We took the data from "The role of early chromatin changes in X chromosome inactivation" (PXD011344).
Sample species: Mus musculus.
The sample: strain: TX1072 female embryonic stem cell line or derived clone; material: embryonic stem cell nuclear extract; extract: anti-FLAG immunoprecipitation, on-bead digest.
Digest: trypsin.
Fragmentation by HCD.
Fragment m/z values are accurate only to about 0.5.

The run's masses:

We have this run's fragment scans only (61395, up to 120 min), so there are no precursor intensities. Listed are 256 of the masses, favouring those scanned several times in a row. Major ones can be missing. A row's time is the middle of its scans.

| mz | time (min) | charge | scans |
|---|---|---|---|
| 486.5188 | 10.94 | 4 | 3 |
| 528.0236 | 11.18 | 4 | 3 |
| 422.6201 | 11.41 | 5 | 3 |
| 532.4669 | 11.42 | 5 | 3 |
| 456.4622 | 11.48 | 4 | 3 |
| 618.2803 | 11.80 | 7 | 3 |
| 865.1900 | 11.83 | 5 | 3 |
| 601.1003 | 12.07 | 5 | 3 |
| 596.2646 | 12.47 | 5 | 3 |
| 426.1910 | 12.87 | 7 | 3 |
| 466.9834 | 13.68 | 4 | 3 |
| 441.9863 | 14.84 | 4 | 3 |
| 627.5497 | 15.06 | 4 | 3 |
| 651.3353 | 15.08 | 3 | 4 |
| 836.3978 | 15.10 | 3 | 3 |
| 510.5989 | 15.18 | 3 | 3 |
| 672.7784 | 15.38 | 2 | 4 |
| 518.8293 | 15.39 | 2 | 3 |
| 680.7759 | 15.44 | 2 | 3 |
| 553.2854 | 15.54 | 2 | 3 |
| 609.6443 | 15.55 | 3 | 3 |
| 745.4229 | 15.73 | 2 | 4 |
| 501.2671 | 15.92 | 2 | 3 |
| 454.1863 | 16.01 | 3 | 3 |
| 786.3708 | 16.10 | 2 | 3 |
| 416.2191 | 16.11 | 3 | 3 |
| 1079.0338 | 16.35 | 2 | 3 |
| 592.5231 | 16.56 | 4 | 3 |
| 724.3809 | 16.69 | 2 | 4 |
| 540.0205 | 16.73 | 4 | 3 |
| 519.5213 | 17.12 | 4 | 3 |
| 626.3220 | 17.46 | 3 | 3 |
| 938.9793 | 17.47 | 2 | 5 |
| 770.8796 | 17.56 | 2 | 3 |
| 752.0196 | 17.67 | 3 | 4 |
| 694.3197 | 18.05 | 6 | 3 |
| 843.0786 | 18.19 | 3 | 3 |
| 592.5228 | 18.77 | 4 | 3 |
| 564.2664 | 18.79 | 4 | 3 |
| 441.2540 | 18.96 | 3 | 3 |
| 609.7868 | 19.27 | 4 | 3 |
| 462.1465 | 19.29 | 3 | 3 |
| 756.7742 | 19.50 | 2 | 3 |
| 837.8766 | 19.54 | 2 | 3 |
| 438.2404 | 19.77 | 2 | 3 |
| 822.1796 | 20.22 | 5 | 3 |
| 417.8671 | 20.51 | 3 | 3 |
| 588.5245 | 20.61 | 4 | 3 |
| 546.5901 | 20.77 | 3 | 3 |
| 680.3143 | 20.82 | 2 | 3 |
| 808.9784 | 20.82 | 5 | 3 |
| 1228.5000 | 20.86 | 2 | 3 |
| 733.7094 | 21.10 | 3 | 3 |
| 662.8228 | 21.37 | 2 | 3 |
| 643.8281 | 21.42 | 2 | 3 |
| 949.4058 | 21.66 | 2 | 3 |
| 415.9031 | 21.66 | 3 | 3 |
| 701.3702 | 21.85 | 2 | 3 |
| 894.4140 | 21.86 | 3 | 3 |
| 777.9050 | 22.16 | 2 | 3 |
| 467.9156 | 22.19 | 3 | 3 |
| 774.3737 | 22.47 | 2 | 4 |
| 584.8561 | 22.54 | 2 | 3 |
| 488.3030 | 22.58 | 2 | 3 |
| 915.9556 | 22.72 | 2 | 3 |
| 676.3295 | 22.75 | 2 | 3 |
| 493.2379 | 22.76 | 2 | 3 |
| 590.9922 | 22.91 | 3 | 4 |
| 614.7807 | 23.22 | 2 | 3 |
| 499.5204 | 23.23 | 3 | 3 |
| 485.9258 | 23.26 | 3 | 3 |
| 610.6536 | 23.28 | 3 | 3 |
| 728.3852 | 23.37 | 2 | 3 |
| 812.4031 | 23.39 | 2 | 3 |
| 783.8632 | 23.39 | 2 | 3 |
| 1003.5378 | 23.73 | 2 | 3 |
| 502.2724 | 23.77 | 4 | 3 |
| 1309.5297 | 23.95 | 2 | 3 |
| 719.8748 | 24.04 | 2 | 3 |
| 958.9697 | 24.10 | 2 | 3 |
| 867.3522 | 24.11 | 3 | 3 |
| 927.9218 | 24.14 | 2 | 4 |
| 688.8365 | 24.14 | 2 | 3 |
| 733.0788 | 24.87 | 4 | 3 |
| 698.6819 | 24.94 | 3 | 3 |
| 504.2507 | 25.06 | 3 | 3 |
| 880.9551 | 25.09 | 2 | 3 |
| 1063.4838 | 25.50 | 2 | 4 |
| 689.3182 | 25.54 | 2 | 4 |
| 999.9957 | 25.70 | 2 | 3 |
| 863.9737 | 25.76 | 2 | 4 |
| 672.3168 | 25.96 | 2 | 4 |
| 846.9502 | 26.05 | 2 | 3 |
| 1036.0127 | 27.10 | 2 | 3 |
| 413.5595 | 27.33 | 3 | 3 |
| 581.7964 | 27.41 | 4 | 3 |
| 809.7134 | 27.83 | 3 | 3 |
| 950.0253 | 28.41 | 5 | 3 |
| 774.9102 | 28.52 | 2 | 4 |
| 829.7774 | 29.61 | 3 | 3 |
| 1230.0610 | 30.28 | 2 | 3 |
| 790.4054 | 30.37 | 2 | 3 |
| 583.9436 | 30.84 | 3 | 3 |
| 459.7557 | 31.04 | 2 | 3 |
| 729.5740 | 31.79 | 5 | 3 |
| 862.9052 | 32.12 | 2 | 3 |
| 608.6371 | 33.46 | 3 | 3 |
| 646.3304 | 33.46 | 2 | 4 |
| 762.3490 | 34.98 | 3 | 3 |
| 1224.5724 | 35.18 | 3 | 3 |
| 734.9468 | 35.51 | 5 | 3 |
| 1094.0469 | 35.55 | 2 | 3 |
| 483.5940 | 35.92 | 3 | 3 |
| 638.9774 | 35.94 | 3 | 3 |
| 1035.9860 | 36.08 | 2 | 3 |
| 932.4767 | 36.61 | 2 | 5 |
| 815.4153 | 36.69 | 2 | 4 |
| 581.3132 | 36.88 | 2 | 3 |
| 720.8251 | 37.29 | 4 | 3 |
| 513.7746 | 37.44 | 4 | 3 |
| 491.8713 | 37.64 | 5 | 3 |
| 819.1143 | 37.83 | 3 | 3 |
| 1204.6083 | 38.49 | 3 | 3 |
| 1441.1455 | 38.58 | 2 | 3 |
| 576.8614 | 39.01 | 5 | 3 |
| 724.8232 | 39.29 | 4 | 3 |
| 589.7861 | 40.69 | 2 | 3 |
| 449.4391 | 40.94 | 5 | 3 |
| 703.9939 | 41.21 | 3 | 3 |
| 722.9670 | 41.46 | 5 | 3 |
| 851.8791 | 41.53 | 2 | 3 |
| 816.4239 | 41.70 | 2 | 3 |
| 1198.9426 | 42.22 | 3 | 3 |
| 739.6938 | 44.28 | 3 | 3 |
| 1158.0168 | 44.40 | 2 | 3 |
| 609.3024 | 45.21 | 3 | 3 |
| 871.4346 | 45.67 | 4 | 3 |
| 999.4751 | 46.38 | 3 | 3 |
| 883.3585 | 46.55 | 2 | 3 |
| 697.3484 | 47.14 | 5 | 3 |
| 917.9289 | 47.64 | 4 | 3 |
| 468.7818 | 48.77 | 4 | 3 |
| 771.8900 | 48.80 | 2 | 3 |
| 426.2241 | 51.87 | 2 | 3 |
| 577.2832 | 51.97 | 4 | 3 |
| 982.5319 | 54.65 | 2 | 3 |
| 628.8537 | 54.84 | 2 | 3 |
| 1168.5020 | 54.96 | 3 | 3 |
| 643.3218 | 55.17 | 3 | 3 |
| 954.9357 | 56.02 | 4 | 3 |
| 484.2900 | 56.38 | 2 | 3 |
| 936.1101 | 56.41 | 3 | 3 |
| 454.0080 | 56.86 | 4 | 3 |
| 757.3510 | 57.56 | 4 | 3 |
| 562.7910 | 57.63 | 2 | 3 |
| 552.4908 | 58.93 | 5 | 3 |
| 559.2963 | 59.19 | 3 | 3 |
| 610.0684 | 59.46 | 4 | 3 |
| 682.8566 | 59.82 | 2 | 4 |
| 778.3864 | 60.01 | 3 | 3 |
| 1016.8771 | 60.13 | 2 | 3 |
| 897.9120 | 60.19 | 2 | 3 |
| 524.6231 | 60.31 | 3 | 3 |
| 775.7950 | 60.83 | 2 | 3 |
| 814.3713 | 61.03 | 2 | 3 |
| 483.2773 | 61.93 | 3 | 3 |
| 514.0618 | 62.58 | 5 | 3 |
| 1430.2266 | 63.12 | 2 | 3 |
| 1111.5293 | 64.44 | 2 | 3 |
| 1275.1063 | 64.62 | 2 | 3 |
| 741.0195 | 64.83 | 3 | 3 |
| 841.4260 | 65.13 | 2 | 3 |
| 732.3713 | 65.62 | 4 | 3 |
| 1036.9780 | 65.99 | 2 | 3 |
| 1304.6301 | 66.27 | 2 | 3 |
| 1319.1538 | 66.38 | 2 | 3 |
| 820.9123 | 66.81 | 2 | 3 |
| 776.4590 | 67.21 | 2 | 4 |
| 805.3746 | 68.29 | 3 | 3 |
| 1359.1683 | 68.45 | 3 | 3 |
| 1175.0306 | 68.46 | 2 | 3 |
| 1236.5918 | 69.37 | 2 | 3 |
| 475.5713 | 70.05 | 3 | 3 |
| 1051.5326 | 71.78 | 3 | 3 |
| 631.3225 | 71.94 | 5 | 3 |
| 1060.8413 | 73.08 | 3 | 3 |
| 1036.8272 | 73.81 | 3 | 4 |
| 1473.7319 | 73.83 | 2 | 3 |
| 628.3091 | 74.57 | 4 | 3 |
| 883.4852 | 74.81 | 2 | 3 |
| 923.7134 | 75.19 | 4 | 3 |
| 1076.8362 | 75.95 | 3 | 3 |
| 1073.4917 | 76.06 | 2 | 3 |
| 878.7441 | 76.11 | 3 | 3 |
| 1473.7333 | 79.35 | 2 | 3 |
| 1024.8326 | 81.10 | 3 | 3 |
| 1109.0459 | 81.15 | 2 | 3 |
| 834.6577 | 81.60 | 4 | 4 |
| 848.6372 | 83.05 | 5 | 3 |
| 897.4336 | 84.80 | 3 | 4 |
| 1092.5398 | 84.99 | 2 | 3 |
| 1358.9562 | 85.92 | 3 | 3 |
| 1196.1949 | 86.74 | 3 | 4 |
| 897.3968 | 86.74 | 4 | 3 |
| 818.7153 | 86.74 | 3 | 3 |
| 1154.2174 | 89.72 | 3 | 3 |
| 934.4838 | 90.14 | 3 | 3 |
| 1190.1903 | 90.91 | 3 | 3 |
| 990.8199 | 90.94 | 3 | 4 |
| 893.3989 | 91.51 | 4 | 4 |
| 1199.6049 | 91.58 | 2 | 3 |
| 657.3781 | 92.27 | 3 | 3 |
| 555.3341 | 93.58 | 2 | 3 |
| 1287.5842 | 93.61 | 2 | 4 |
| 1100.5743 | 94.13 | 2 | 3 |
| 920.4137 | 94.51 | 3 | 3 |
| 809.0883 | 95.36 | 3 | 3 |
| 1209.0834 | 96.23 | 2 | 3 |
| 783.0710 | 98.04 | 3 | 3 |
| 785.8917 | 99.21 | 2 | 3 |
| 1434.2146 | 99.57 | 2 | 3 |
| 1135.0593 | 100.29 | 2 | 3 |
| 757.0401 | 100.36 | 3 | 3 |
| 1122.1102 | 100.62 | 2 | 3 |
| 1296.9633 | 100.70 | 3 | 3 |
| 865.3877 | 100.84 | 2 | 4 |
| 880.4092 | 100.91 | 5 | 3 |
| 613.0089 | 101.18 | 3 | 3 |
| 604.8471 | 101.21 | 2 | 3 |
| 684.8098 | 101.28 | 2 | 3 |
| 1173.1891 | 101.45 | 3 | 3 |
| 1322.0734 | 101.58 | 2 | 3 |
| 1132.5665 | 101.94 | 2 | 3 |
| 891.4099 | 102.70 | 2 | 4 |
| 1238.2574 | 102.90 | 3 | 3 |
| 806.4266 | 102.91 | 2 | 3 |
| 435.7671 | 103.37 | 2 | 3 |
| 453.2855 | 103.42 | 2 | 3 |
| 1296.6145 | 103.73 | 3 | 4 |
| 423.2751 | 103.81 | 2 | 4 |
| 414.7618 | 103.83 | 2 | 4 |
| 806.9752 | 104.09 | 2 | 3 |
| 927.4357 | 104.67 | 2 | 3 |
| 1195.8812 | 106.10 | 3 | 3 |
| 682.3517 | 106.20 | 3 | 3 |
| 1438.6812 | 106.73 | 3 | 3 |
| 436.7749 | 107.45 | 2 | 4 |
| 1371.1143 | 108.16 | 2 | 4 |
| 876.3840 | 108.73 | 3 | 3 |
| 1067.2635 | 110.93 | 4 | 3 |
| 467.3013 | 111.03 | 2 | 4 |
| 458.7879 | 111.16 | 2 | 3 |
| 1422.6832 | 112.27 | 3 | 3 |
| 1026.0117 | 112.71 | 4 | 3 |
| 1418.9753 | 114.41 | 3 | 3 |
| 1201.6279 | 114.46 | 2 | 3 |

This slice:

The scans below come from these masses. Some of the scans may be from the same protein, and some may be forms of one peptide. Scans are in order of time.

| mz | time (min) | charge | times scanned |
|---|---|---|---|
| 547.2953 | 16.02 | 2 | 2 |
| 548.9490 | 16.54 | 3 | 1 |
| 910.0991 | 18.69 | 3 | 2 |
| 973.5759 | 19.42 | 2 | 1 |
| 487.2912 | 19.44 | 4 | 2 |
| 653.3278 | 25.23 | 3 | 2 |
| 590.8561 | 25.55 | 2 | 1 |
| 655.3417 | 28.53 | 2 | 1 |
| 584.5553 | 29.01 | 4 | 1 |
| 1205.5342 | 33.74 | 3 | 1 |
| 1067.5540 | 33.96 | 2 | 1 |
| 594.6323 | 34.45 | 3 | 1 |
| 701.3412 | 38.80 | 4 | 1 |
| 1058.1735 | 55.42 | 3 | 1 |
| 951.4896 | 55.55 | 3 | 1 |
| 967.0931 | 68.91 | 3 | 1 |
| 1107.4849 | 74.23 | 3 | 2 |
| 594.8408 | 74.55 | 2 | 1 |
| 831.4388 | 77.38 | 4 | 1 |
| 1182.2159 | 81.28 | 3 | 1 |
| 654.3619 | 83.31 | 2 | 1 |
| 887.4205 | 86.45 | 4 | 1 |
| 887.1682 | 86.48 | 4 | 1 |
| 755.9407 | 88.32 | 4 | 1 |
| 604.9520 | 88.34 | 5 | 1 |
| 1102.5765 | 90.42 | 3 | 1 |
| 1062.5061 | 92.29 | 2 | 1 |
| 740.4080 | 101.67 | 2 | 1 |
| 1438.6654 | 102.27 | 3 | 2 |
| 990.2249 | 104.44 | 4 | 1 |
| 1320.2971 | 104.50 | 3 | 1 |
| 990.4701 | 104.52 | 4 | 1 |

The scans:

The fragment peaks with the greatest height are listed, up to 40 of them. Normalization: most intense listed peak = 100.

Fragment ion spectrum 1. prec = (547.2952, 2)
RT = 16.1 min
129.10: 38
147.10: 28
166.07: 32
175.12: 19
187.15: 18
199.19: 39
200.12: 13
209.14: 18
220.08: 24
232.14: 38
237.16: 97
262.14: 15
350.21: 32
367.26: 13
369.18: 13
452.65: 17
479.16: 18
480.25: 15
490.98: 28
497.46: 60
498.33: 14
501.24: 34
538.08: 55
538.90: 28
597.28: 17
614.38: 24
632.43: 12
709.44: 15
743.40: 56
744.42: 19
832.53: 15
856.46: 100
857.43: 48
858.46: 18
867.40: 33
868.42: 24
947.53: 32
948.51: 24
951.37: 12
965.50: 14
Leading candidate: VHIEIGPDGR picked at isotope +1 - fairly high / LLNRFGMDK - very low
Another sequence also explains some of the peaks.
Marked peaks (top candidate): y8 at 856.46, b2 at 237.16, y9++ at 497.46, y7 at 743.40, precursor-H2O++ at 538.08, y8 isotope at 857.43, y2 at 232.14, y5 at 501.24, b3 at 350.21, b2-NH3 at 220.08, y6 at 614.38, y7 isotope at 744.42, y1 at 175.12, b4 at 479.16, a2 at 209.14, y6-NH3 at 597.28

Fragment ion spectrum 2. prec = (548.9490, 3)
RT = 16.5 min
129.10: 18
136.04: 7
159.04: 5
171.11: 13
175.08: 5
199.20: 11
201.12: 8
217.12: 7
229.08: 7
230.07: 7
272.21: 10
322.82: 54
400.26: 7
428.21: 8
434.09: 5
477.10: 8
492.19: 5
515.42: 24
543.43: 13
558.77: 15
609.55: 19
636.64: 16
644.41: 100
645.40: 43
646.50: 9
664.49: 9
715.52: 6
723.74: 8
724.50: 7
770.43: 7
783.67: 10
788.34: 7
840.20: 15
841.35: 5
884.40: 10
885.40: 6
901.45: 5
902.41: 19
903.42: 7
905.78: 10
Leading candidate: EVAQDCTKAVELNPK - medium
Marked peaks: b12++ at 644.41, y11++ at 609.55, y1-H2O at 129.10, a3 or b5++ at 272.21, y12-H2O++ at 664.49, a2 at 201.12, b4 at 428.21, y7 at 770.43, b2 at 229.08, a4 at 400.26

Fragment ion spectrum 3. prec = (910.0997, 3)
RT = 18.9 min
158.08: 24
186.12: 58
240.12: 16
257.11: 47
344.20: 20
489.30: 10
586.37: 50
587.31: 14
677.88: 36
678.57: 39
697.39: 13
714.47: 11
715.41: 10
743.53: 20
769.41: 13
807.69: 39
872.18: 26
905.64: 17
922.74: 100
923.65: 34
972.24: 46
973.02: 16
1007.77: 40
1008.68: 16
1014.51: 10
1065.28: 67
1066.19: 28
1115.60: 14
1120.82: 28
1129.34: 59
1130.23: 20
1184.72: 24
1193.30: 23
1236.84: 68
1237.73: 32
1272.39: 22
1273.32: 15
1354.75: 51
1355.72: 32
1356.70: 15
Leading candidate: NAASQQDAVTEGAMPAATGKDQPPSTGK - high
Marked peaks: y19++ at 922.74, y25++ at 1236.84, y22++ at 1065.28, y23++ at 1129.34, b2 at 186.12, y14 at 1354.75, y6 at 586.37, b3 at 257.11, y20++ at 972.24, y21++ at 1007.77, y17++ or b17++ at 807.69, y14++ at 677.88, y14 isotope at 1355.72, b23++ at 1120.82, y18++ or y27+++ at 872.18, a2 at 158.08, y24++ at 1193.30, y26++ at 1272.39, b4 at 344.20, y15++ at 743.53, b3-NH3 at 240.12, y11 at 1115.60, y6 isotope at 587.31, y7-NH3 or b7-H2O at 697.39, b8-NH3 at 769.41, y7 at 714.47, y10 at 1014.51, y5 at 489.30

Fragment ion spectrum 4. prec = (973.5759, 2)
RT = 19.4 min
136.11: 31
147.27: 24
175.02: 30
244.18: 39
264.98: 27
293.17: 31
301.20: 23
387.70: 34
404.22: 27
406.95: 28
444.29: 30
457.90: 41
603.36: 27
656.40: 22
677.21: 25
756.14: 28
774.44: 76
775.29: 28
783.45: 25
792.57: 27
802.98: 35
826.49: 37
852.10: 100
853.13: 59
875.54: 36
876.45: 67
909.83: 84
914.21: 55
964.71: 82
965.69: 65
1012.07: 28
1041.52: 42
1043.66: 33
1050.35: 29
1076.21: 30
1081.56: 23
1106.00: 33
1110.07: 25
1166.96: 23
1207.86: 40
Leading candidate: LALPSRPGLEKKPDSLPK - fairly high
Marked peaks: b16++ at 852.10, precursor-H2O++ at 964.71, b8-H2O at 774.44, y9 at 1041.52, y2 at 244.18, y4 at 444.29, b8-H2O isotope at 775.29, b8 at 792.57, y1 at 147.27, y6 at 656.40

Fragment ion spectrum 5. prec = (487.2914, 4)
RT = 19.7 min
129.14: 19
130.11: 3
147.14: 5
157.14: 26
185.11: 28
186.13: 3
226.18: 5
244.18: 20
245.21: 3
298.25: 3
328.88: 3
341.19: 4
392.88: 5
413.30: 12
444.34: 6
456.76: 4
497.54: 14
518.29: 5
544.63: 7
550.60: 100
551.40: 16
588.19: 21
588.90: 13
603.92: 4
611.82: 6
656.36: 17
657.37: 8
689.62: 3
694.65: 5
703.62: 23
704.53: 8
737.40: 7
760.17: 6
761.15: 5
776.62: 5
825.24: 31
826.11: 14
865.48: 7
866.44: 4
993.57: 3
Same neutral mass as scan 4, at another charge and at about the same time. Shared peaks include that scan's y1, y2 and y6.
Leading candidate: LALPSRPGLEKKPDSLPK - high
Marked peaks: y15+++ at 550.60, y15++ at 825.24, b2 at 185.11, a2 at 157.14, y16+++ at 588.19, y2 at 244.18, y1-H2O at 129.14, y6 at 656.36, y6 isotope at 657.37, y17+++ at 611.82, y2-H2O at 226.18, b13++ at 694.65, y7++ at 392.88, y14++ at 776.62, y1 at 147.14, y8++ at 456.76, y6++ at 328.88, b3 at 298.25

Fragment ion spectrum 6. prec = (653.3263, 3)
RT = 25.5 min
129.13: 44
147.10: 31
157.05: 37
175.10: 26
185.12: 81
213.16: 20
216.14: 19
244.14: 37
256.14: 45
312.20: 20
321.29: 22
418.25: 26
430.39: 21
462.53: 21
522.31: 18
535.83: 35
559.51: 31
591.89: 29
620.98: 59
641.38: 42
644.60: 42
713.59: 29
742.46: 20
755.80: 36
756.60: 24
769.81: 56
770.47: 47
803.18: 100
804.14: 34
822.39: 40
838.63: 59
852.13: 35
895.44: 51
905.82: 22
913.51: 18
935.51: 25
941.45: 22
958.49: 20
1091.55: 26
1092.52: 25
Leading candidate: SPAPSNPTLS[+79.9663]PSTPAKTPK - low / SPAPSNPTLSPS[+79.9663]TPAKTPK - very low / SPAPS[+79.9663]NPTLSPSTPAKTPK - very low
Positional isomers that this scan does not fully resolve.
Marked peaks (top candidate): y15++ or y16-H3PO4++ at 803.18, b2 at 185.12, y17-H3PO4++ at 838.63, precursor-H3PO4+++ at 620.98, b3 at 256.14, y1-H2O at 129.13, y6 at 641.38, y2 at 244.14, a2 at 157.05, y16++ at 852.13, y1 at 147.10, y18-H3PO4+++ or y17+++ at 591.89, y6++ at 321.29, y7 at 742.46

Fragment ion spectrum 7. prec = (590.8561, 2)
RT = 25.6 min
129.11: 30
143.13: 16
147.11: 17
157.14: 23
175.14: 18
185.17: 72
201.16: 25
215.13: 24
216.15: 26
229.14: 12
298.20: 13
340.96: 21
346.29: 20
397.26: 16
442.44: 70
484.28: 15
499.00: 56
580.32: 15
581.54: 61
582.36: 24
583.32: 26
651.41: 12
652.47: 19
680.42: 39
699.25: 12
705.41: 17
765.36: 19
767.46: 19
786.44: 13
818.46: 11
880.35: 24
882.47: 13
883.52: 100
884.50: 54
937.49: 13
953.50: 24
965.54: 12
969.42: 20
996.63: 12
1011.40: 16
Relative to scan 5, the neutral mass is about 765.44 Da lighter. The peaks in common include that scan's b2, b3 and y1. Shifted by that mass, divided by the ion's charge: that scan's y15++ to 442.44 (y8++ here).
Leading candidate: LALPSRPGLEK - high
Marked peaks: y8 at 883.52, b2 at 185.17, y8++ at 442.44, precursor-H2O++ at 581.54, y9++ at 499.00, y8 isotope at 884.50, y1-H2O at 129.11, a2 at 157.14, y1 at 147.11, y7 at 786.44, b3 at 298.20, y9 at 996.63, y6 at 699.25

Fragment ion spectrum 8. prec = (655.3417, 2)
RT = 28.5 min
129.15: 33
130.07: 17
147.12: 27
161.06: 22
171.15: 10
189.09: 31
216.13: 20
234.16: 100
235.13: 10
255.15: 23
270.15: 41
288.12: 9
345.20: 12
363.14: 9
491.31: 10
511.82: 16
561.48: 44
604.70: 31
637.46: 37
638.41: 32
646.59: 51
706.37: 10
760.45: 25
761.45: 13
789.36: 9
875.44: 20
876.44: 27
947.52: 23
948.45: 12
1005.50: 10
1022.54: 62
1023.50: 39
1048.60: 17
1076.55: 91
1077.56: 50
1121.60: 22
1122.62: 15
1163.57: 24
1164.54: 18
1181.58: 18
Leading candidate: TSVFDRLGAESK - high
Marked peaks: y2 at 234.16, b10 at 1076.55, y9 at 1022.54, precursor-H2O++ at 646.59, b10 isotope at 1077.56, y10++ at 561.48, b3-H2O at 270.15, y9 isotope at 1023.50, y1-H2O at 129.15, b2 at 189.09, y11++ at 604.70, y1 at 147.12, b8 at 876.44, y7 at 760.45, b11 at 1163.57, b9 at 947.52, a2 at 161.06, y10 at 1121.60, y8 at 875.44, y2-H2O at 216.13, b11 isotope at 1164.54, y9++ at 511.82, y10 isotope at 1122.62, y7 isotope at 761.45, b9 isotope at 948.45, y3-H2O at 345.20, b2-H2O at 171.15, b6 at 706.37, y5 at 491.31, y9-NH3 at 1005.50, b3 at 288.12, y3 at 363.14

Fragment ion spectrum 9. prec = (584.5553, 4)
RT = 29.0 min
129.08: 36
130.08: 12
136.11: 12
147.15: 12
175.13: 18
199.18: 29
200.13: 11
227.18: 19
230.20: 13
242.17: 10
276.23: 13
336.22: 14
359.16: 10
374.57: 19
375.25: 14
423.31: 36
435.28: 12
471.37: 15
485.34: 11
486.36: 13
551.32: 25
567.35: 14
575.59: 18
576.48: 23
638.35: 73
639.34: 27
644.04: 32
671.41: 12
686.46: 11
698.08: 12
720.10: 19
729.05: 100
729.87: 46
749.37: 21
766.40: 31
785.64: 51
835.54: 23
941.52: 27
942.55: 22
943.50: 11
Leading candidate: TKELETAQDRNLGIQSQFTR - high
Marked peaks: b13++ at 729.05, y5 at 638.35, b14++ at 785.64, y3 at 423.31, b11++ at 644.04, y6 at 766.40, y5 isotope at 639.34, y4 at 551.32, y6-NH3 at 749.37, b13-H2O++ at 720.10, y1 at 175.13, b13+++ at 486.36, b2 at 230.20, y2 at 276.23, b3 at 359.16

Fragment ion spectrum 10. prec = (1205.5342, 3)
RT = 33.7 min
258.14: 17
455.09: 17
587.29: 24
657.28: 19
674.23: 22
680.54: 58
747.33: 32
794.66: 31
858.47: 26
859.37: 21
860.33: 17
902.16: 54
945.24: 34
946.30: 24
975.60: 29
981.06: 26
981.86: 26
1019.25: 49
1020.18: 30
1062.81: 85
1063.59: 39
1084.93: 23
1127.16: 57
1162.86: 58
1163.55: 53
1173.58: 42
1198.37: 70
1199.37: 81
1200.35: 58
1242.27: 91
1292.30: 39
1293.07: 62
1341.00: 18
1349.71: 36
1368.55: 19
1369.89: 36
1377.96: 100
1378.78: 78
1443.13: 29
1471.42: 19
Leading candidate: AADSQNSGEGNTSAAESSFSQEVAREQQPTSASER picked at isotope +1 - very low / AADSQNSGEGNTSAAESSFSQEVAREQQ[+0.9840]PTSASER - very low / AADSQNSGEGN[+0.9840]TSAAESSFSQEVAREQQPTSASER - very low / AADSQNSGEGNTSAAESSFSQ[+0.9840]EVAREQQPTSASER - very low
Marked peaks (top candidate): y26++ at 1377.96, y19++ at 1062.81, precursor-H2O+++ at 1199.37, y22++ at 1198.37, y21++ at 1162.86, y12++ at 680.54, y20++ at 1127.16, y16++ at 902.16, b24++ at 1163.55, y18++ at 1019.25, y24++ at 1292.30, b27++ at 1369.89, y7 at 747.33, y14++ at 794.66, y17++ at 975.60, y28+++ at 981.06, y15++ or y8-NH3 at 858.47, b6 at 587.29, b7 at 674.23, b7-NH3 at 657.28, y26-H2O++ at 1368.55, b3 at 258.14, b5-H2O at 455.09

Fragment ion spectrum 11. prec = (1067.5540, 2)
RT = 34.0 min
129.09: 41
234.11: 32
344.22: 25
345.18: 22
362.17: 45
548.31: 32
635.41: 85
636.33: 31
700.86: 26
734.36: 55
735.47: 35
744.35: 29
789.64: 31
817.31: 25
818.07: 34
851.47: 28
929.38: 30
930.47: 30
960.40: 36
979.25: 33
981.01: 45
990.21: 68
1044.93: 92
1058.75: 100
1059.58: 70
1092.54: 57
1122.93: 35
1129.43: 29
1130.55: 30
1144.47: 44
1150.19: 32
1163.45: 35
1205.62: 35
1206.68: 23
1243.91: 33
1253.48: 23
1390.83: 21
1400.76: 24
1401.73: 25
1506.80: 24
Leading candidate: GVSQEKDGQISSAIVSSVQSK - high
Marked peaks: precursor-H2O++ at 1058.75, y6 at 635.41, y11 at 1092.54, y7 at 734.36, y3 at 362.17, a2 at 129.09, y12 at 1205.62, y2 at 234.11, y5 at 548.31, y6 isotope at 636.33, b9 at 929.38, b7 at 744.35, b11 at 1129.43, b14++ at 700.86, a4 or y3-H2O at 344.22, y16++ at 817.31, b14 isotope at 1401.73, b14 at 1400.76, y12 isotope at 1206.68, y14 at 1390.83

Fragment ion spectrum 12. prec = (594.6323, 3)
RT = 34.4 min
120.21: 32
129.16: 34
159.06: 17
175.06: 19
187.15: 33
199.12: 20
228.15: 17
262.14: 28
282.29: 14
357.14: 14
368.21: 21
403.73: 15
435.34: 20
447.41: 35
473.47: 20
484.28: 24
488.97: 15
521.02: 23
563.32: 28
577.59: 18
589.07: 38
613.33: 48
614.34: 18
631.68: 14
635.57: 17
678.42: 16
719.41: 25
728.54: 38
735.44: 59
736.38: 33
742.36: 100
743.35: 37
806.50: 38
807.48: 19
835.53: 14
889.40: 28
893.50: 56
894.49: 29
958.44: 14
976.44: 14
Leading candidate: RTPEEEFSAGDKLFR - high
Marked peaks: b6 at 742.36, y6 at 735.44, y8 at 893.50, b5 at 613.33, y7 at 806.50, b6 isotope at 743.35, y8++ at 447.41, a1 at 129.16, y6 isotope at 736.38, imm(F) at 120.21, y8 isotope at 894.49, y4 at 563.32, b7 at 889.40, b4 at 484.28, y9++ at 521.02, y6++ at 368.21, y3 at 435.34, y7 isotope at 807.48, y1 at 175.06, b5 isotope at 614.34, y5 at 678.42, y7++ at 403.73, b8++ at 488.97, b8-H2O at 958.44, y4++ at 282.29, b8 at 976.44

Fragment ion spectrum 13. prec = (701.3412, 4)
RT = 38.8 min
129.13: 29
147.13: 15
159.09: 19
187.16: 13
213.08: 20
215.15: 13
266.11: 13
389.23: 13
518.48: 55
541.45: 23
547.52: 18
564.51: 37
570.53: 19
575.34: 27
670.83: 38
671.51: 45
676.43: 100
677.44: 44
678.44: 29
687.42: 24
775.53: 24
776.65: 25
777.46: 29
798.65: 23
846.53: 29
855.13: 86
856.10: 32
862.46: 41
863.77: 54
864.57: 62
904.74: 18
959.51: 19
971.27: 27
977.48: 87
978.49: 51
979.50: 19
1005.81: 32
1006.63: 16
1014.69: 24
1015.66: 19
Leading candidate: HKQELEKFGENPDSSVDSVTADLEK - high
Marked peaks: y6 at 676.43, y9 at 977.48, b15-H2O++ at 855.13, b13+++ at 518.48, b15++ at 863.77, y9 isotope at 978.49, y6 isotope at 677.44, y8 at 862.46, b11++ at 670.83, y23+++ at 846.53, y1-H2O at 129.13, b17++ at 971.27, y5 at 575.34, y7 at 775.53, b18++ at 1014.69, y9-H2O at 959.51, b14+++ at 547.52, y1 at 147.13, b2 at 266.11, y3 at 389.23

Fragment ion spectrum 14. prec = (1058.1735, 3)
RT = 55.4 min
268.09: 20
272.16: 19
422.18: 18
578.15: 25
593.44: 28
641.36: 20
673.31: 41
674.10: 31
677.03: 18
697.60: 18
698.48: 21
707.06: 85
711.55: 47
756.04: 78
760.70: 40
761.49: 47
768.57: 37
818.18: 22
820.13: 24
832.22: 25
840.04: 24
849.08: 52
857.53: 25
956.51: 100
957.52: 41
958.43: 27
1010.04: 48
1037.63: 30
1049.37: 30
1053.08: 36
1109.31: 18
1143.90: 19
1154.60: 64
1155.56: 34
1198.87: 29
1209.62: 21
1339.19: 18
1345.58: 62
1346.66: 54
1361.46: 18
Leading candidate: TEQSRPTGVPTPTSVVSCPSYEEVMHTPR - fairly high
Marked peaks: b9 at 956.51, b11 at 1154.60, y11 at 1345.58, y11 isotope at 1346.66, y18++ at 1010.04, b14-H2O++ at 711.55, y11++ at 673.31, b9 isotope at 957.52, y13++ at 768.57, b11 isotope at 1155.56, b8 at 857.53, b11++ at 578.15, y14++ at 818.18, y5 at 641.36, y2 at 272.16, b22-H2O++ or b22-NH3++ at 1143.90, y20++ at 1109.31, b13++ at 677.03

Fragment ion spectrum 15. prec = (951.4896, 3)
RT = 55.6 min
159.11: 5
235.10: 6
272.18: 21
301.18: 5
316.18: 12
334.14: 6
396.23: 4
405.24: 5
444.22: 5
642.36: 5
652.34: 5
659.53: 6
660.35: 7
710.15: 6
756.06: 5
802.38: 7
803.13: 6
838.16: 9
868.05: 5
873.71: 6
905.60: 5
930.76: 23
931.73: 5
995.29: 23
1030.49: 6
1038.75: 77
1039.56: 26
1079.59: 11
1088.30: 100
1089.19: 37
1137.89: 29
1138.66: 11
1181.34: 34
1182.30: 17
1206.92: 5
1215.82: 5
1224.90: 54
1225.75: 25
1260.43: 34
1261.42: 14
Leading candidate: FSVASSVVSENAAGQTPTRPISTNLYR - high
Marked peaks: y20++ at 1088.30, y19++ at 1038.75, y23++ at 1224.90, y22++ at 1181.34, y24++ at 1260.43, y21++ at 1137.89, y17++ at 930.76, y18++ at 995.29, b3-H2O at 316.18, y15++ at 838.16, b7-H2O at 660.35, y14++ at 802.38, b2 at 235.10, y12++ at 710.15, b3 at 334.14, y11++ at 659.53, b4 at 405.24, y23-H2O++ at 1215.82

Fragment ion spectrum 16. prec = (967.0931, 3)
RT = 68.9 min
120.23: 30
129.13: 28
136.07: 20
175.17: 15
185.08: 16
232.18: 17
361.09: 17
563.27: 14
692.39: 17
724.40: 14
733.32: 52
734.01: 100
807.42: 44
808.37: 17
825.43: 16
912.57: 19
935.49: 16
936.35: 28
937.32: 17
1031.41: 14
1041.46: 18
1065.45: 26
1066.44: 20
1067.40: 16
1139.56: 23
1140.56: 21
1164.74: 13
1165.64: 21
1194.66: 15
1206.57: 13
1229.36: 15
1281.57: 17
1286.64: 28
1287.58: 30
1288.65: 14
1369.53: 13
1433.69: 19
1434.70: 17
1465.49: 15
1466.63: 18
Leading candidate: KVPVQEIDDDFFPSSEEEDEAMEGR picked at isotope +1 - high
Marked peaks: y13++ at 733.32, y7 at 807.42, y22++ at 1287.58, imm(F) at 120.23, b11 at 1286.64, y8 at 936.35, y9 at 1065.45, b10 at 1139.56, b10 isotope at 1140.56, y9 isotope at 1066.44, b12 at 1433.69, y2 at 232.18, y7 isotope at 808.37, y3 at 361.09, y6 at 692.39, y8 isotope at 937.32, y11 at 1281.57, b12 isotope at 1434.70, y13 at 1465.49, y1 at 175.17, y13-H2O++ at 724.40, y5 at 563.27

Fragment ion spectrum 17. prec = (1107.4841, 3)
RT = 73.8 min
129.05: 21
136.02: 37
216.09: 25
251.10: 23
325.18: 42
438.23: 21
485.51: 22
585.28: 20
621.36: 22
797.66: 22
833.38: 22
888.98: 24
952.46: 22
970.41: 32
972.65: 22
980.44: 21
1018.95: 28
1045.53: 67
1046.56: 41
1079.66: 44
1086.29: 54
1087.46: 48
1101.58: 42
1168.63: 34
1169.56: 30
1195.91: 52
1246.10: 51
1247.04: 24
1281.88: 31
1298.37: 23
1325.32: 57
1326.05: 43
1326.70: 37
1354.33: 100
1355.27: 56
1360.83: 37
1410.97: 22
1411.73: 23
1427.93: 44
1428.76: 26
Leading candidate: YSSQFGGGSQ[+0.9840]YAYFHEEDETSFQLVDTAR - very low / YSSQFGGGSQYAYFHEEDETSFQLVDTAR picked at isotope +1 - very low / YSSQ[+0.9840]FGGGSQYAYFHEEDETSFQLVDTAR - very low
Marked peaks (top candidate): y24++ at 1354.33, y25++ at 1427.93, y18++ at 1079.66, y23++ at 1326.05, precursor-H2O+++ at 1101.58, imm(Y) at 136.02, b17++ at 970.41, b18-H2O++ at 1018.95, y15++ at 888.98, b2 at 251.10, y25+++ at 952.46, a4 at 438.23, a5 at 585.28

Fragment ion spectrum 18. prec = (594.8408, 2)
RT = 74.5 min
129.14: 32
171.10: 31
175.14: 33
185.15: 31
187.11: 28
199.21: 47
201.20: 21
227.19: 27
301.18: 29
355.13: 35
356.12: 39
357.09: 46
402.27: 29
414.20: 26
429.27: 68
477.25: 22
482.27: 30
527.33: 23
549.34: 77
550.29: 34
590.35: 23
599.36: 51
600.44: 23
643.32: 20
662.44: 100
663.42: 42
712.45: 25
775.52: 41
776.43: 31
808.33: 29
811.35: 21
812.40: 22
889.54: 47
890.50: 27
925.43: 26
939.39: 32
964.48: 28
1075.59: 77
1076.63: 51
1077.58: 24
Leading candidate: IGENLLFNLR - high
Marked peaks: y5 at 662.44, y9 at 1075.59, y4 at 549.34, y9 isotope at 1076.63, y7 at 889.54, y5 isotope at 663.42, y6 at 775.52, y4 isotope at 550.29, y1 at 175.14, b2 at 171.10, y3 at 402.27, y7 isotope at 890.50, b4 at 414.20, b5 at 527.33

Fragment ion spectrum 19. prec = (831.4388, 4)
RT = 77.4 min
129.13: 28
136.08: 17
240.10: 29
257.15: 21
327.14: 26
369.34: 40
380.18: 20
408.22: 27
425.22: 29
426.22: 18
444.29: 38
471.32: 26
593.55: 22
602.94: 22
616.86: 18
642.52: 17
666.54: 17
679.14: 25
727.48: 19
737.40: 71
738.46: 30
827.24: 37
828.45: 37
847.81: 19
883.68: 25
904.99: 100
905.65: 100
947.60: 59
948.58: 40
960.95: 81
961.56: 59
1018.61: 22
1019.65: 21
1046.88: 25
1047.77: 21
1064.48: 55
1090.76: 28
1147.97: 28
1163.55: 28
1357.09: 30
Leading candidate: QQSVPAPSSFDSPVQHLLEEKAPLPPVPAEK - fairly high
Marked peaks: y25+++ at 904.99, y27+++ or b27+++ at 960.95, y7 at 737.40, y9 at 947.60, y7++ at 369.34, y4 at 444.29, precursor-H2O++++ at 827.24, y7 isotope at 738.46, y25++ at 1357.09, b4-H2O at 425.22, b2-NH3 at 240.10, y21++ at 1147.97, y1-H2O or b2++ at 129.13, b3-NH3 at 327.14, y19++ at 1046.88, y10 at 1018.61, b2 at 257.15, y20+++ at 727.48

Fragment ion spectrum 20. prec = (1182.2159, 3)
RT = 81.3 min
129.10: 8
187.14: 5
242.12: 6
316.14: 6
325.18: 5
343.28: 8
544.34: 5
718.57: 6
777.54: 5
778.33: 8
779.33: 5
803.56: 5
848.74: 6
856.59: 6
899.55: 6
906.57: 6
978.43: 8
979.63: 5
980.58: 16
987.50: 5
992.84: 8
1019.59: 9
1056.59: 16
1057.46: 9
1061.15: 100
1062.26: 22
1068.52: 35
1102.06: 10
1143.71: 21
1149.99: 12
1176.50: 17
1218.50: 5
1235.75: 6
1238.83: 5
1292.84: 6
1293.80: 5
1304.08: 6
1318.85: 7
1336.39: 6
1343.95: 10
Leading candidate: LGATPEM[+15.9949]DEDLAWDSDNDSSSSSVLQYAGVLKK - fairly high
Marked peaks: y29+++ at 1068.52, y21++ at 1143.71, precursor-H2O+++ at 1176.50, y30+++ at 1102.06, y9 at 1019.59, y7 at 778.33, b4 at 343.28, y1-H2O at 129.10, y23++ at 1235.75, b3 at 242.12, y8 at 906.57, y12 at 1292.84, y5 at 544.34, y7 isotope at 779.33, y12 isotope at 1293.80, y15++ at 777.54, b4-H2O at 325.18, b18-H2O++ at 987.50

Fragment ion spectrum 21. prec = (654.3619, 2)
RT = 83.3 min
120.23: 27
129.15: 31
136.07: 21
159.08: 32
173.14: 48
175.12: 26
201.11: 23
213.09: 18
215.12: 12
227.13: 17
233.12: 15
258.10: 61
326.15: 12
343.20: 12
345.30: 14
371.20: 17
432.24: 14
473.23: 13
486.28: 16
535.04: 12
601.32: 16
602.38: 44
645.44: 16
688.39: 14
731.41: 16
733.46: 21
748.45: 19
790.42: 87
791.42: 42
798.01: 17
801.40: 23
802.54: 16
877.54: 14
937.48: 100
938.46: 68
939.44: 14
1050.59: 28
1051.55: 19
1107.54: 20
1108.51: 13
Leading candidate: SGLLFGMGLSGIR - high
Marked peaks: y9 at 937.48, y8 at 790.42, y9 isotope at 938.46, b3 at 258.10, y6 at 602.38, y8 isotope at 791.42, y10 at 1050.59, imm(F) at 120.23, y1 at 175.12, y7 at 733.46, y10 isotope at 1051.55, b4 at 371.20, precursor-H2O++ at 645.44, y4 at 432.24, y3 at 345.30, b7-H2O at 688.39, a4 at 343.20

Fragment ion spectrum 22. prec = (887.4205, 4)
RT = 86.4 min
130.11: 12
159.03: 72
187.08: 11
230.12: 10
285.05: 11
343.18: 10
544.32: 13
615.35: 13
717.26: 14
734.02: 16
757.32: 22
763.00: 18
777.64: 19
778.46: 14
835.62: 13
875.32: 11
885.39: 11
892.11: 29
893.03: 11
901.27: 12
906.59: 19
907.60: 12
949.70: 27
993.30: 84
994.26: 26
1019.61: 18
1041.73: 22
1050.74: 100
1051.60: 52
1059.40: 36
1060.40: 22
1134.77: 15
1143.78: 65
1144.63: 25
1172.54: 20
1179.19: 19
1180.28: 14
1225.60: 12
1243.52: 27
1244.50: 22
Leading candidate: LGATPEM[+15.9949]DEDLAWDSDNDSSSSSVLQYAGVLKK picked at isotope +2 - fairly high
Marked peaks: y20++ at 1050.74, y19++ at 993.30, imm(W) at 159.03, y21++ at 1143.78, y17++ at 892.11, y18++ at 949.70, y20-H2O++ at 1041.73, y15++ at 777.64, y8 at 906.59, y22++ at 1179.19, y21+++ at 763.00, y9 at 1019.61, y14++ at 734.02, y21-H2O++ at 1134.77, y5 at 544.32, y6 at 615.35, y8 isotope at 907.60, y1-NH3 at 130.11, b4 at 343.18

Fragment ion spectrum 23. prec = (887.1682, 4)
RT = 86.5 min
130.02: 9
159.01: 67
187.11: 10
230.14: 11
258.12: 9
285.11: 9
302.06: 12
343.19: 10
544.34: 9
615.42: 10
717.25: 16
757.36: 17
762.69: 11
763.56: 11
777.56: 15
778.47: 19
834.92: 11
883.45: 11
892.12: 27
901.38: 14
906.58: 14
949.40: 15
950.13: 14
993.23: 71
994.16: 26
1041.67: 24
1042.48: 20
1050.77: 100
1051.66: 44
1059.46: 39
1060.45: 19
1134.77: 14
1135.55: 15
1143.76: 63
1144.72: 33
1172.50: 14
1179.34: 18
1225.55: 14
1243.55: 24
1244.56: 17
Leading candidate: LGATPEM[+15.9949]DEDLAWDSDNDSSSSSVLQYAGVLKK picked at isotope +1 - medium / LGATPEMDEDLAW[+15.9949]DSDNDSSSSSVLQYAGVLKK picked at isotope +1 - very low
Positional isomers that this scan does not fully resolve.
Marked peaks (top candidate): y20++ at 1050.77, y19++ at 993.23, imm(W) at 159.01, y21++ at 1143.76, y17++ at 892.12, y20-H2O++ at 1041.67, y7 at 778.47, y22++ at 1179.34, y18++ at 949.40, y15++ at 777.56, y8 at 906.58, y21-H2O++ at 1134.77, y16++ at 834.92, y6 at 615.42, b4 at 343.19, y5 at 544.34, y2-NH3 at 258.12, y1-NH3 at 130.02

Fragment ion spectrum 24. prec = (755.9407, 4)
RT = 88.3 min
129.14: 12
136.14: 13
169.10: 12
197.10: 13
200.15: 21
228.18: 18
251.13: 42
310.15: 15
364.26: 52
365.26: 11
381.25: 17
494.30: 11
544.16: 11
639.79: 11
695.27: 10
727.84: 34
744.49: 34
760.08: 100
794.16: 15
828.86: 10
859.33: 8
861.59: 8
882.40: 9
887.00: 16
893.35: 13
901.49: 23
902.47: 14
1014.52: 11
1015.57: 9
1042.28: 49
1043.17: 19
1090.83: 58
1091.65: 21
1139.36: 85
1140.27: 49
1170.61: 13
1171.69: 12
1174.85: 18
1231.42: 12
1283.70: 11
Leading candidate: LHIPVIAPPPSLAEPLKELFKQQEAVR - fairly high
Marked peaks: y20+++ at 760.08, y20++ at 1139.36, y19++ at 1090.83, b3 at 364.26, y18++ at 1042.28, b2 at 251.13, y19+++ at 727.84, b7 at 744.49, y21++ at 1174.85, y22++ at 1231.42, b3 isotope at 365.26, y18+++ at 695.27

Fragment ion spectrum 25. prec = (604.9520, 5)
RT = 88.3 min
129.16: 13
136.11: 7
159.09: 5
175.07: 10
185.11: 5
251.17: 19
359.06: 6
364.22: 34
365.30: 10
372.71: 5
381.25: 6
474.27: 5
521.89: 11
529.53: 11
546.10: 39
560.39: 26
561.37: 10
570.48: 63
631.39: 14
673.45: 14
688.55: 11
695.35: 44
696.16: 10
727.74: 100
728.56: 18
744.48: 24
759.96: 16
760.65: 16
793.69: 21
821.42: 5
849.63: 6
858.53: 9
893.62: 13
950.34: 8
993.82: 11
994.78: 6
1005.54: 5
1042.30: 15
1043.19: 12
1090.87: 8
The same neutral mass as scan 24, in a different charge state and at about the same time. The peaks in common include that scan's b2, b3, b7, y18++, y18+++, y19++, y19+++ and y20+++.
Leading candidate: LHIPVIAPPPSLAEPLKELFKQQEAVR - high
Marked peaks: y19+++ at 727.74, y18+++ at 695.35, b3 at 364.22, b5 at 560.39, b7 at 744.48, y13++ at 793.69, b2 at 251.17, y20+++ at 759.96, y18++ at 1042.30, b6 at 673.45, y15++ at 893.62, y17++ at 993.82, y11++ at 688.55, y13+++ at 529.53, y1 at 175.07, b5 isotope at 561.37, b3 isotope at 365.30, y7 at 858.53, y19++ at 1090.87, y16++ at 950.34, y8 at 1005.54, b7++ at 372.71, y22+++ at 821.42, y4 at 474.27

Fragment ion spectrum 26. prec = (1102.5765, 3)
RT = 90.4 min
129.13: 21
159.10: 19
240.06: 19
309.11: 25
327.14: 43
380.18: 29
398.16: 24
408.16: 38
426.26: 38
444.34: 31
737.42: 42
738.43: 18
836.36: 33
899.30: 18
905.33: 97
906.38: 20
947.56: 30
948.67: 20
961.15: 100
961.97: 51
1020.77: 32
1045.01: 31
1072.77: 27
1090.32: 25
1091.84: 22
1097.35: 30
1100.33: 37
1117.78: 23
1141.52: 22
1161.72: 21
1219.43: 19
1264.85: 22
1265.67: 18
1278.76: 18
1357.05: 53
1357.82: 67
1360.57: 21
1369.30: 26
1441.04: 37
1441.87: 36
Against scan 19, the neutral mass is about 17.02 Da lighter. Recurring here: scan 19's y4, y7, y9 and y25++. Shifted by that mass: that scan's b2 to 240.06.
Leading candidate: [-17.0265]-QQSVPAPSSFDSPVQHLLEEKAPLPPVPAEK - fairly high
Marked peaks: y27+++ at 961.15, y25++ at 1357.05, b3 at 327.14, y7 at 737.42, b4-H2O at 408.16, y27++ at 1441.04, y4 at 444.34, y9 at 947.56, y20++ at 1090.32, b3-H2O at 309.11, a4 at 398.16, y23++ at 1264.85, y1-H2O at 129.13, b2 at 240.06, y7 isotope at 738.43

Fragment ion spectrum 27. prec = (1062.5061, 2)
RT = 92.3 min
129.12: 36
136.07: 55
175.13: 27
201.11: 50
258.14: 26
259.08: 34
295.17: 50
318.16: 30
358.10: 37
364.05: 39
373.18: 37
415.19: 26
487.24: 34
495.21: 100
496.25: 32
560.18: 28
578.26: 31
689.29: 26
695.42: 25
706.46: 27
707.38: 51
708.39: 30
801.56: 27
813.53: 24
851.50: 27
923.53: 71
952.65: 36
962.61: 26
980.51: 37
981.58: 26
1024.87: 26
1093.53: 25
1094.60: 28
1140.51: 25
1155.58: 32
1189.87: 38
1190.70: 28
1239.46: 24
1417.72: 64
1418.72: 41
Leading candidate: YGPMEEPQVIEKDLPCYL - high
Marked peaks: y4 at 495.21, y12 at 1417.72, b6 at 707.38, y2 at 295.17, y12 isotope at 1418.72, y8 at 980.51, y16++ at 952.65, y4 isotope at 496.25, b5 at 578.26, b6 isotope at 708.39, b3 at 318.16, b5-H2O at 560.18, y7 at 851.50, b6-H2O at 689.29, y8 isotope at 981.58, y9 at 1093.53

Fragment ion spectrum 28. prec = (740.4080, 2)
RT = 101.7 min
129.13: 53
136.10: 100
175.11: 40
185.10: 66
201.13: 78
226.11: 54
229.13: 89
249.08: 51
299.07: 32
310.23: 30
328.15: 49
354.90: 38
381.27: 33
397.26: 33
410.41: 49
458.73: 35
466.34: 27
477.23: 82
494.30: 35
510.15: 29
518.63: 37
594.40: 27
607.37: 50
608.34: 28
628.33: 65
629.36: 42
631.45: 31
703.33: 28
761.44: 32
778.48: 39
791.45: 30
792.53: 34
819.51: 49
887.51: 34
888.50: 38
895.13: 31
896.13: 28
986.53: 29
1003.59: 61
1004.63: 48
Leading candidate: LAPVLLGNPQPMVM - high
Marked peaks: y4 at 477.23, b2 at 185.10, b10 at 1003.59, y2 at 249.08, b6 at 607.37, b10 isotope at 1004.63, b8 at 778.48, b5 at 494.30, b4 at 381.27, y9 or b10-NH3 at 986.53, a5 at 466.34

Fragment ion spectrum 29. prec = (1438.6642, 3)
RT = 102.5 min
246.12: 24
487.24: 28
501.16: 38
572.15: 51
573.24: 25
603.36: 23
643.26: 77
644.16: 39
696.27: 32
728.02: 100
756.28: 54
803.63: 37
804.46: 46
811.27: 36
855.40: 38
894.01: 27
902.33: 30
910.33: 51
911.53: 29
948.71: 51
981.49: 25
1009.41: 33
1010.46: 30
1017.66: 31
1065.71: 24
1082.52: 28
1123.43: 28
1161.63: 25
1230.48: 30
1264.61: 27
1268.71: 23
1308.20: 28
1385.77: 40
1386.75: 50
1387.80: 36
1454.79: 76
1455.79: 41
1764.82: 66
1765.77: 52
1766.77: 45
Leading candidate: FGMDKIYEGQVEVN[+0.9840]GGEYNVESIDGQPGAFTCYLDAGLAR - low / FGMDKIYEGQVEVNGGEYNVESIDGQPGAFTCYLDAGLAR picked at isotope +1 - very low
The extra dalton could be deamidation or an isotope peak.
Marked peaks (top candidate): y14++ at 728.02, y14 at 1454.79, y14 isotope at 1455.79, b7 at 855.40, b18++ at 1009.41, y23++ at 1230.48, y10 at 1082.52, y5 at 487.24, y9 at 981.49, y2 at 246.12, b11 at 1268.71

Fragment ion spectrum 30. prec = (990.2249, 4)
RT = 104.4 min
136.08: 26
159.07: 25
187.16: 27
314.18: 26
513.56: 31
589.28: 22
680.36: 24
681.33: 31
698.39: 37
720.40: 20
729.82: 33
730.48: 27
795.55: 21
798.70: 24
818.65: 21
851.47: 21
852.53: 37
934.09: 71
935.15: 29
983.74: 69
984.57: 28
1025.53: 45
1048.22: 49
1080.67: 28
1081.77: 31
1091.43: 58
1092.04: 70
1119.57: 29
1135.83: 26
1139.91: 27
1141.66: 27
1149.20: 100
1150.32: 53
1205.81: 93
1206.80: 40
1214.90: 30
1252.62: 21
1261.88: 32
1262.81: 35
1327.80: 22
Leading candidate: TIANQAVPFSACTMLLDSEVYNMPLESQGDENKSVR - fairly high
Marked peaks: y20++ at 1149.20, y21++ at 1205.81, y16++ at 934.09, y17++ at 983.74, y19++ at 1091.43, y18++ at 1048.22, b7 at 698.39, y15++ at 852.53, y13++ at 729.82, y22++ at 1261.88, y12++ or b7-NH3 at 681.33, y10 at 1119.57, a2 at 187.16, imm(Y) at 136.08, b7-H2O at 680.36, y23++ at 1327.80, b8 or y14++ at 795.55

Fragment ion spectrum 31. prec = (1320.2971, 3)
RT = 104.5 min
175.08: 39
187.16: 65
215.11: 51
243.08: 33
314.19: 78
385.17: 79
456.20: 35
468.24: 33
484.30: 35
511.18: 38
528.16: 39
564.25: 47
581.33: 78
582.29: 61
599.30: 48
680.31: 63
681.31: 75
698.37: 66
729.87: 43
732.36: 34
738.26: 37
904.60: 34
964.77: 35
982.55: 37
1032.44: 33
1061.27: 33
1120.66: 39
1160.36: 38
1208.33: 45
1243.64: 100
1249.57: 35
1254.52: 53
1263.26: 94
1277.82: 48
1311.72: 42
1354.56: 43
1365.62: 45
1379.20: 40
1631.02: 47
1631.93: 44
Leading candidate: TIANQAVPFSACTMLLDSEVYNMPLESQGDENKSVR picked at isotope +1 - fairly high
Marked peaks: b6-H2O at 581.33, y12++ or b7-NH3 at 681.31, b7 at 698.37, a2 at 187.16, b7-H2O at 680.31, b2 at 215.11, b6 at 599.30, y29++ at 1631.02, y13++ at 729.87, y1 at 175.08, y30+++ at 1120.66, b5 at 528.16, y8 at 904.60, y6 at 732.36, y9 at 1032.44

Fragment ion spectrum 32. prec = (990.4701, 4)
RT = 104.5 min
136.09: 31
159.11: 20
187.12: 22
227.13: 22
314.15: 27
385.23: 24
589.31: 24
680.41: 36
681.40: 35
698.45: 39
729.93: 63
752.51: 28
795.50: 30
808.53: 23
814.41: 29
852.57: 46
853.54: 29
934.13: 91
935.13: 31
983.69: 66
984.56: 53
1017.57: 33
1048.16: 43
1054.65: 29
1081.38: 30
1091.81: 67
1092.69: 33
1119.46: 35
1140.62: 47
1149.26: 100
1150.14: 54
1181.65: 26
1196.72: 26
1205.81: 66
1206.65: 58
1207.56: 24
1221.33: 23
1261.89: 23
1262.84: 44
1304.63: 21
Leading candidate: TIANQAVPFSACTMLLDSEVYNMPLESQGDENKSVR picked at isotope +1 - very low / TIANQAVPFSACTMLLDSEVYN[+0.9840]MPLESQGDENKSVR - very low / TIAN[+0.9840]QAVPFSACTMLLDSEVYNMPLESQGDENKSVR - very low
Marked peaks (top candidate): y20++ at 1149.26, y16++ at 934.13, y19++ at 1091.81, y21++ at 1205.81, y17++ at 983.69, y13++ at 729.93, y15++ at 852.57, y18++ at 1048.16, b7 at 698.45, b7-H2O at 680.41, y10 at 1119.46, imm(Y) at 136.09, b8 at 795.50, y21-H2O++ at 1196.72, a2 at 187.12, b13 at 1304.63

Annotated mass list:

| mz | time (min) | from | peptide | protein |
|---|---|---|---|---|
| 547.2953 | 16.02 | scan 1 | VHIEIGPDGR picked at isotope +1 | - |
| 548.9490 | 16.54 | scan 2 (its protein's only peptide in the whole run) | EVAQDCTKAVELNPK (uncertain) | Tomm70, if the peptide is right (rests on one peptide) |
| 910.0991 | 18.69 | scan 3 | NAASQQDAVTEGAMPAATGKDQPPSTGK | Mybbp1a |
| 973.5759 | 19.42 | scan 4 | LALPSRPGLEKKPDSLPK | Uncharacterized protein C19orf47 homolog (G5E8E3) |
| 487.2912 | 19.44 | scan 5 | LALPSRPGLEKKPDSLPK | Uncharacterized protein C19orf47 homolog (G5E8E3) |
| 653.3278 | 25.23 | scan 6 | SPAPSNPTLS[+79.9663]PSTPAKTPK (uncertain) | Mybbp1a, if the peptide is right |
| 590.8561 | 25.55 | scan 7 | LALPSRPGLEK | Uncharacterized protein C19orf47 homolog (G5E8E3) |
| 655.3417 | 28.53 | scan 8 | TSVFDRLGAESK | Uncharacterized protein C19orf47 homolog (G5E8E3) |
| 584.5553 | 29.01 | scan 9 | TKELETAQDRNLGIQSQFTR | Tpr |
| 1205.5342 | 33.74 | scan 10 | AADSQNSGEGNTSAAESSFSQEVAREQQPTSASER picked at isotope +1 (only a guess) | Tpr, if the peptide is right |
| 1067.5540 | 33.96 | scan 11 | GVSQEKDGQISSAIVSSVQSK | Sfswap |
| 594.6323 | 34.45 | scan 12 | RTPEEEFSAGDKLFR | Ankrd11 |
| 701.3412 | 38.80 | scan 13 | HKQELEKFGENPDSSVDSVTADLEK | Otud6a |
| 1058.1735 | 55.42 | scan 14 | TEQSRPTGVPTPTSVVSCPSYEEVMHTPR | Ankrd11 |
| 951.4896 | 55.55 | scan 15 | FSVASSVVSENAAGQTPTRPISTNLYR | Ankrd11 |
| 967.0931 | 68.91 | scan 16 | KVPVQEIDDDFFPSSEEEDEAMEGR picked at isotope +1 | Ercc6 |
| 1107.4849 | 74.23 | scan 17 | YSSQFGGGSQ[+0.9840]YAYFHEEDETSFQLVDTAR (only a guess) | Eif3d, if the peptide is right |
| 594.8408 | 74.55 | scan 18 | IGENLLFNLR | Uncharacterized protein C19orf47 homolog (G5E8E3) |
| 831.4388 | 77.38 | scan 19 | QQSVPAPSSFDSPVQHLLEEKAPLPPVPAEK | Ankrd11 |
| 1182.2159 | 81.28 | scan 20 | LGATPEM[+15.9949]DEDLAWDSDNDSSSSSVLQYAGVLKK | Uncharacterized protein C19orf47 homolog (G5E8E3) |
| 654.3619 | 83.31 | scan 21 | SGLLFGMGLSGIR | Ankrd11 |
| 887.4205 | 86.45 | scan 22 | LGATPEM[+15.9949]DEDLAWDSDNDSSSSSVLQYAGVLKK picked at isotope +2 | Uncharacterized protein C19orf47 homolog (G5E8E3) |
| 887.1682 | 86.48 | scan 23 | LGATPEM[+15.9949]DEDLAWDSDNDSSSSSVLQYAGVLKK picked at isotope +1 (site uncertain) | Uncharacterized protein C19orf47 homolog (G5E8E3) |
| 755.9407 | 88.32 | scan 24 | LHIPVIAPPPSLAEPLKELFKQQEAVR | Ankrd11 |
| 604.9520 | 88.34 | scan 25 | LHIPVIAPPPSLAEPLKELFKQQEAVR | Ankrd11 |
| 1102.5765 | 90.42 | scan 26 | [-17.0265]-QQSVPAPSSFDSPVQHLLEEKAPLPPVPAEK | Ankrd11 |
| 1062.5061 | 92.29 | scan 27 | YGPMEEPQVIEKDLPCYL | Gpx4 |
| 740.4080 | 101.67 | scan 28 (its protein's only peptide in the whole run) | LAPVLLGNPQPMVM | Anapc1 (rests on one peptide) |
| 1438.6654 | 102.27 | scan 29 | FGMDKIYEGQVEVN[+0.9840]GGEYNVESIDGQPGAFTCYLDAGLAR (only a guess) | Rpl5, if the peptide is right |
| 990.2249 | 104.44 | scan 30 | TIANQAVPFSACTMLLDSEVYNMPLESQGDENKSVR | Ankrd11 |
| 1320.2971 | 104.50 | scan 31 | TIANQAVPFSACTMLLDSEVYNMPLESQGDENKSVR picked at isotope +1 | Ankrd11 |
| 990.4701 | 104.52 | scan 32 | TIANQAVPFSACTMLLDSEVYNMPLESQGDENKSVR picked at isotope +1 (only a guess) | Ankrd11, if the peptide is right |

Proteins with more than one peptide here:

- Scans 4, 5, 7, 8, 18, 20, 22 and 23: 5 peptides of Uncharacterized protein C19orf47 homolog (2310022A10Rik, G5E8E3). These scans cover residues 5-14, 228-239, 255-287 and 323-340 of its 413 residues.
- Scans 12, 14, 15, 19, 21, 24, 25, 26, 30 and 31: 7 peptides of Ankyrin repeat domain-containing protein 11 (Ankrd11, E9Q4F7). These scans cover residues 94-106, 1679-1707, 1748-1774, 1782-1827, 2466-2492 and 2524-2559 of its 2643 residues. Scan 32 may belong here too.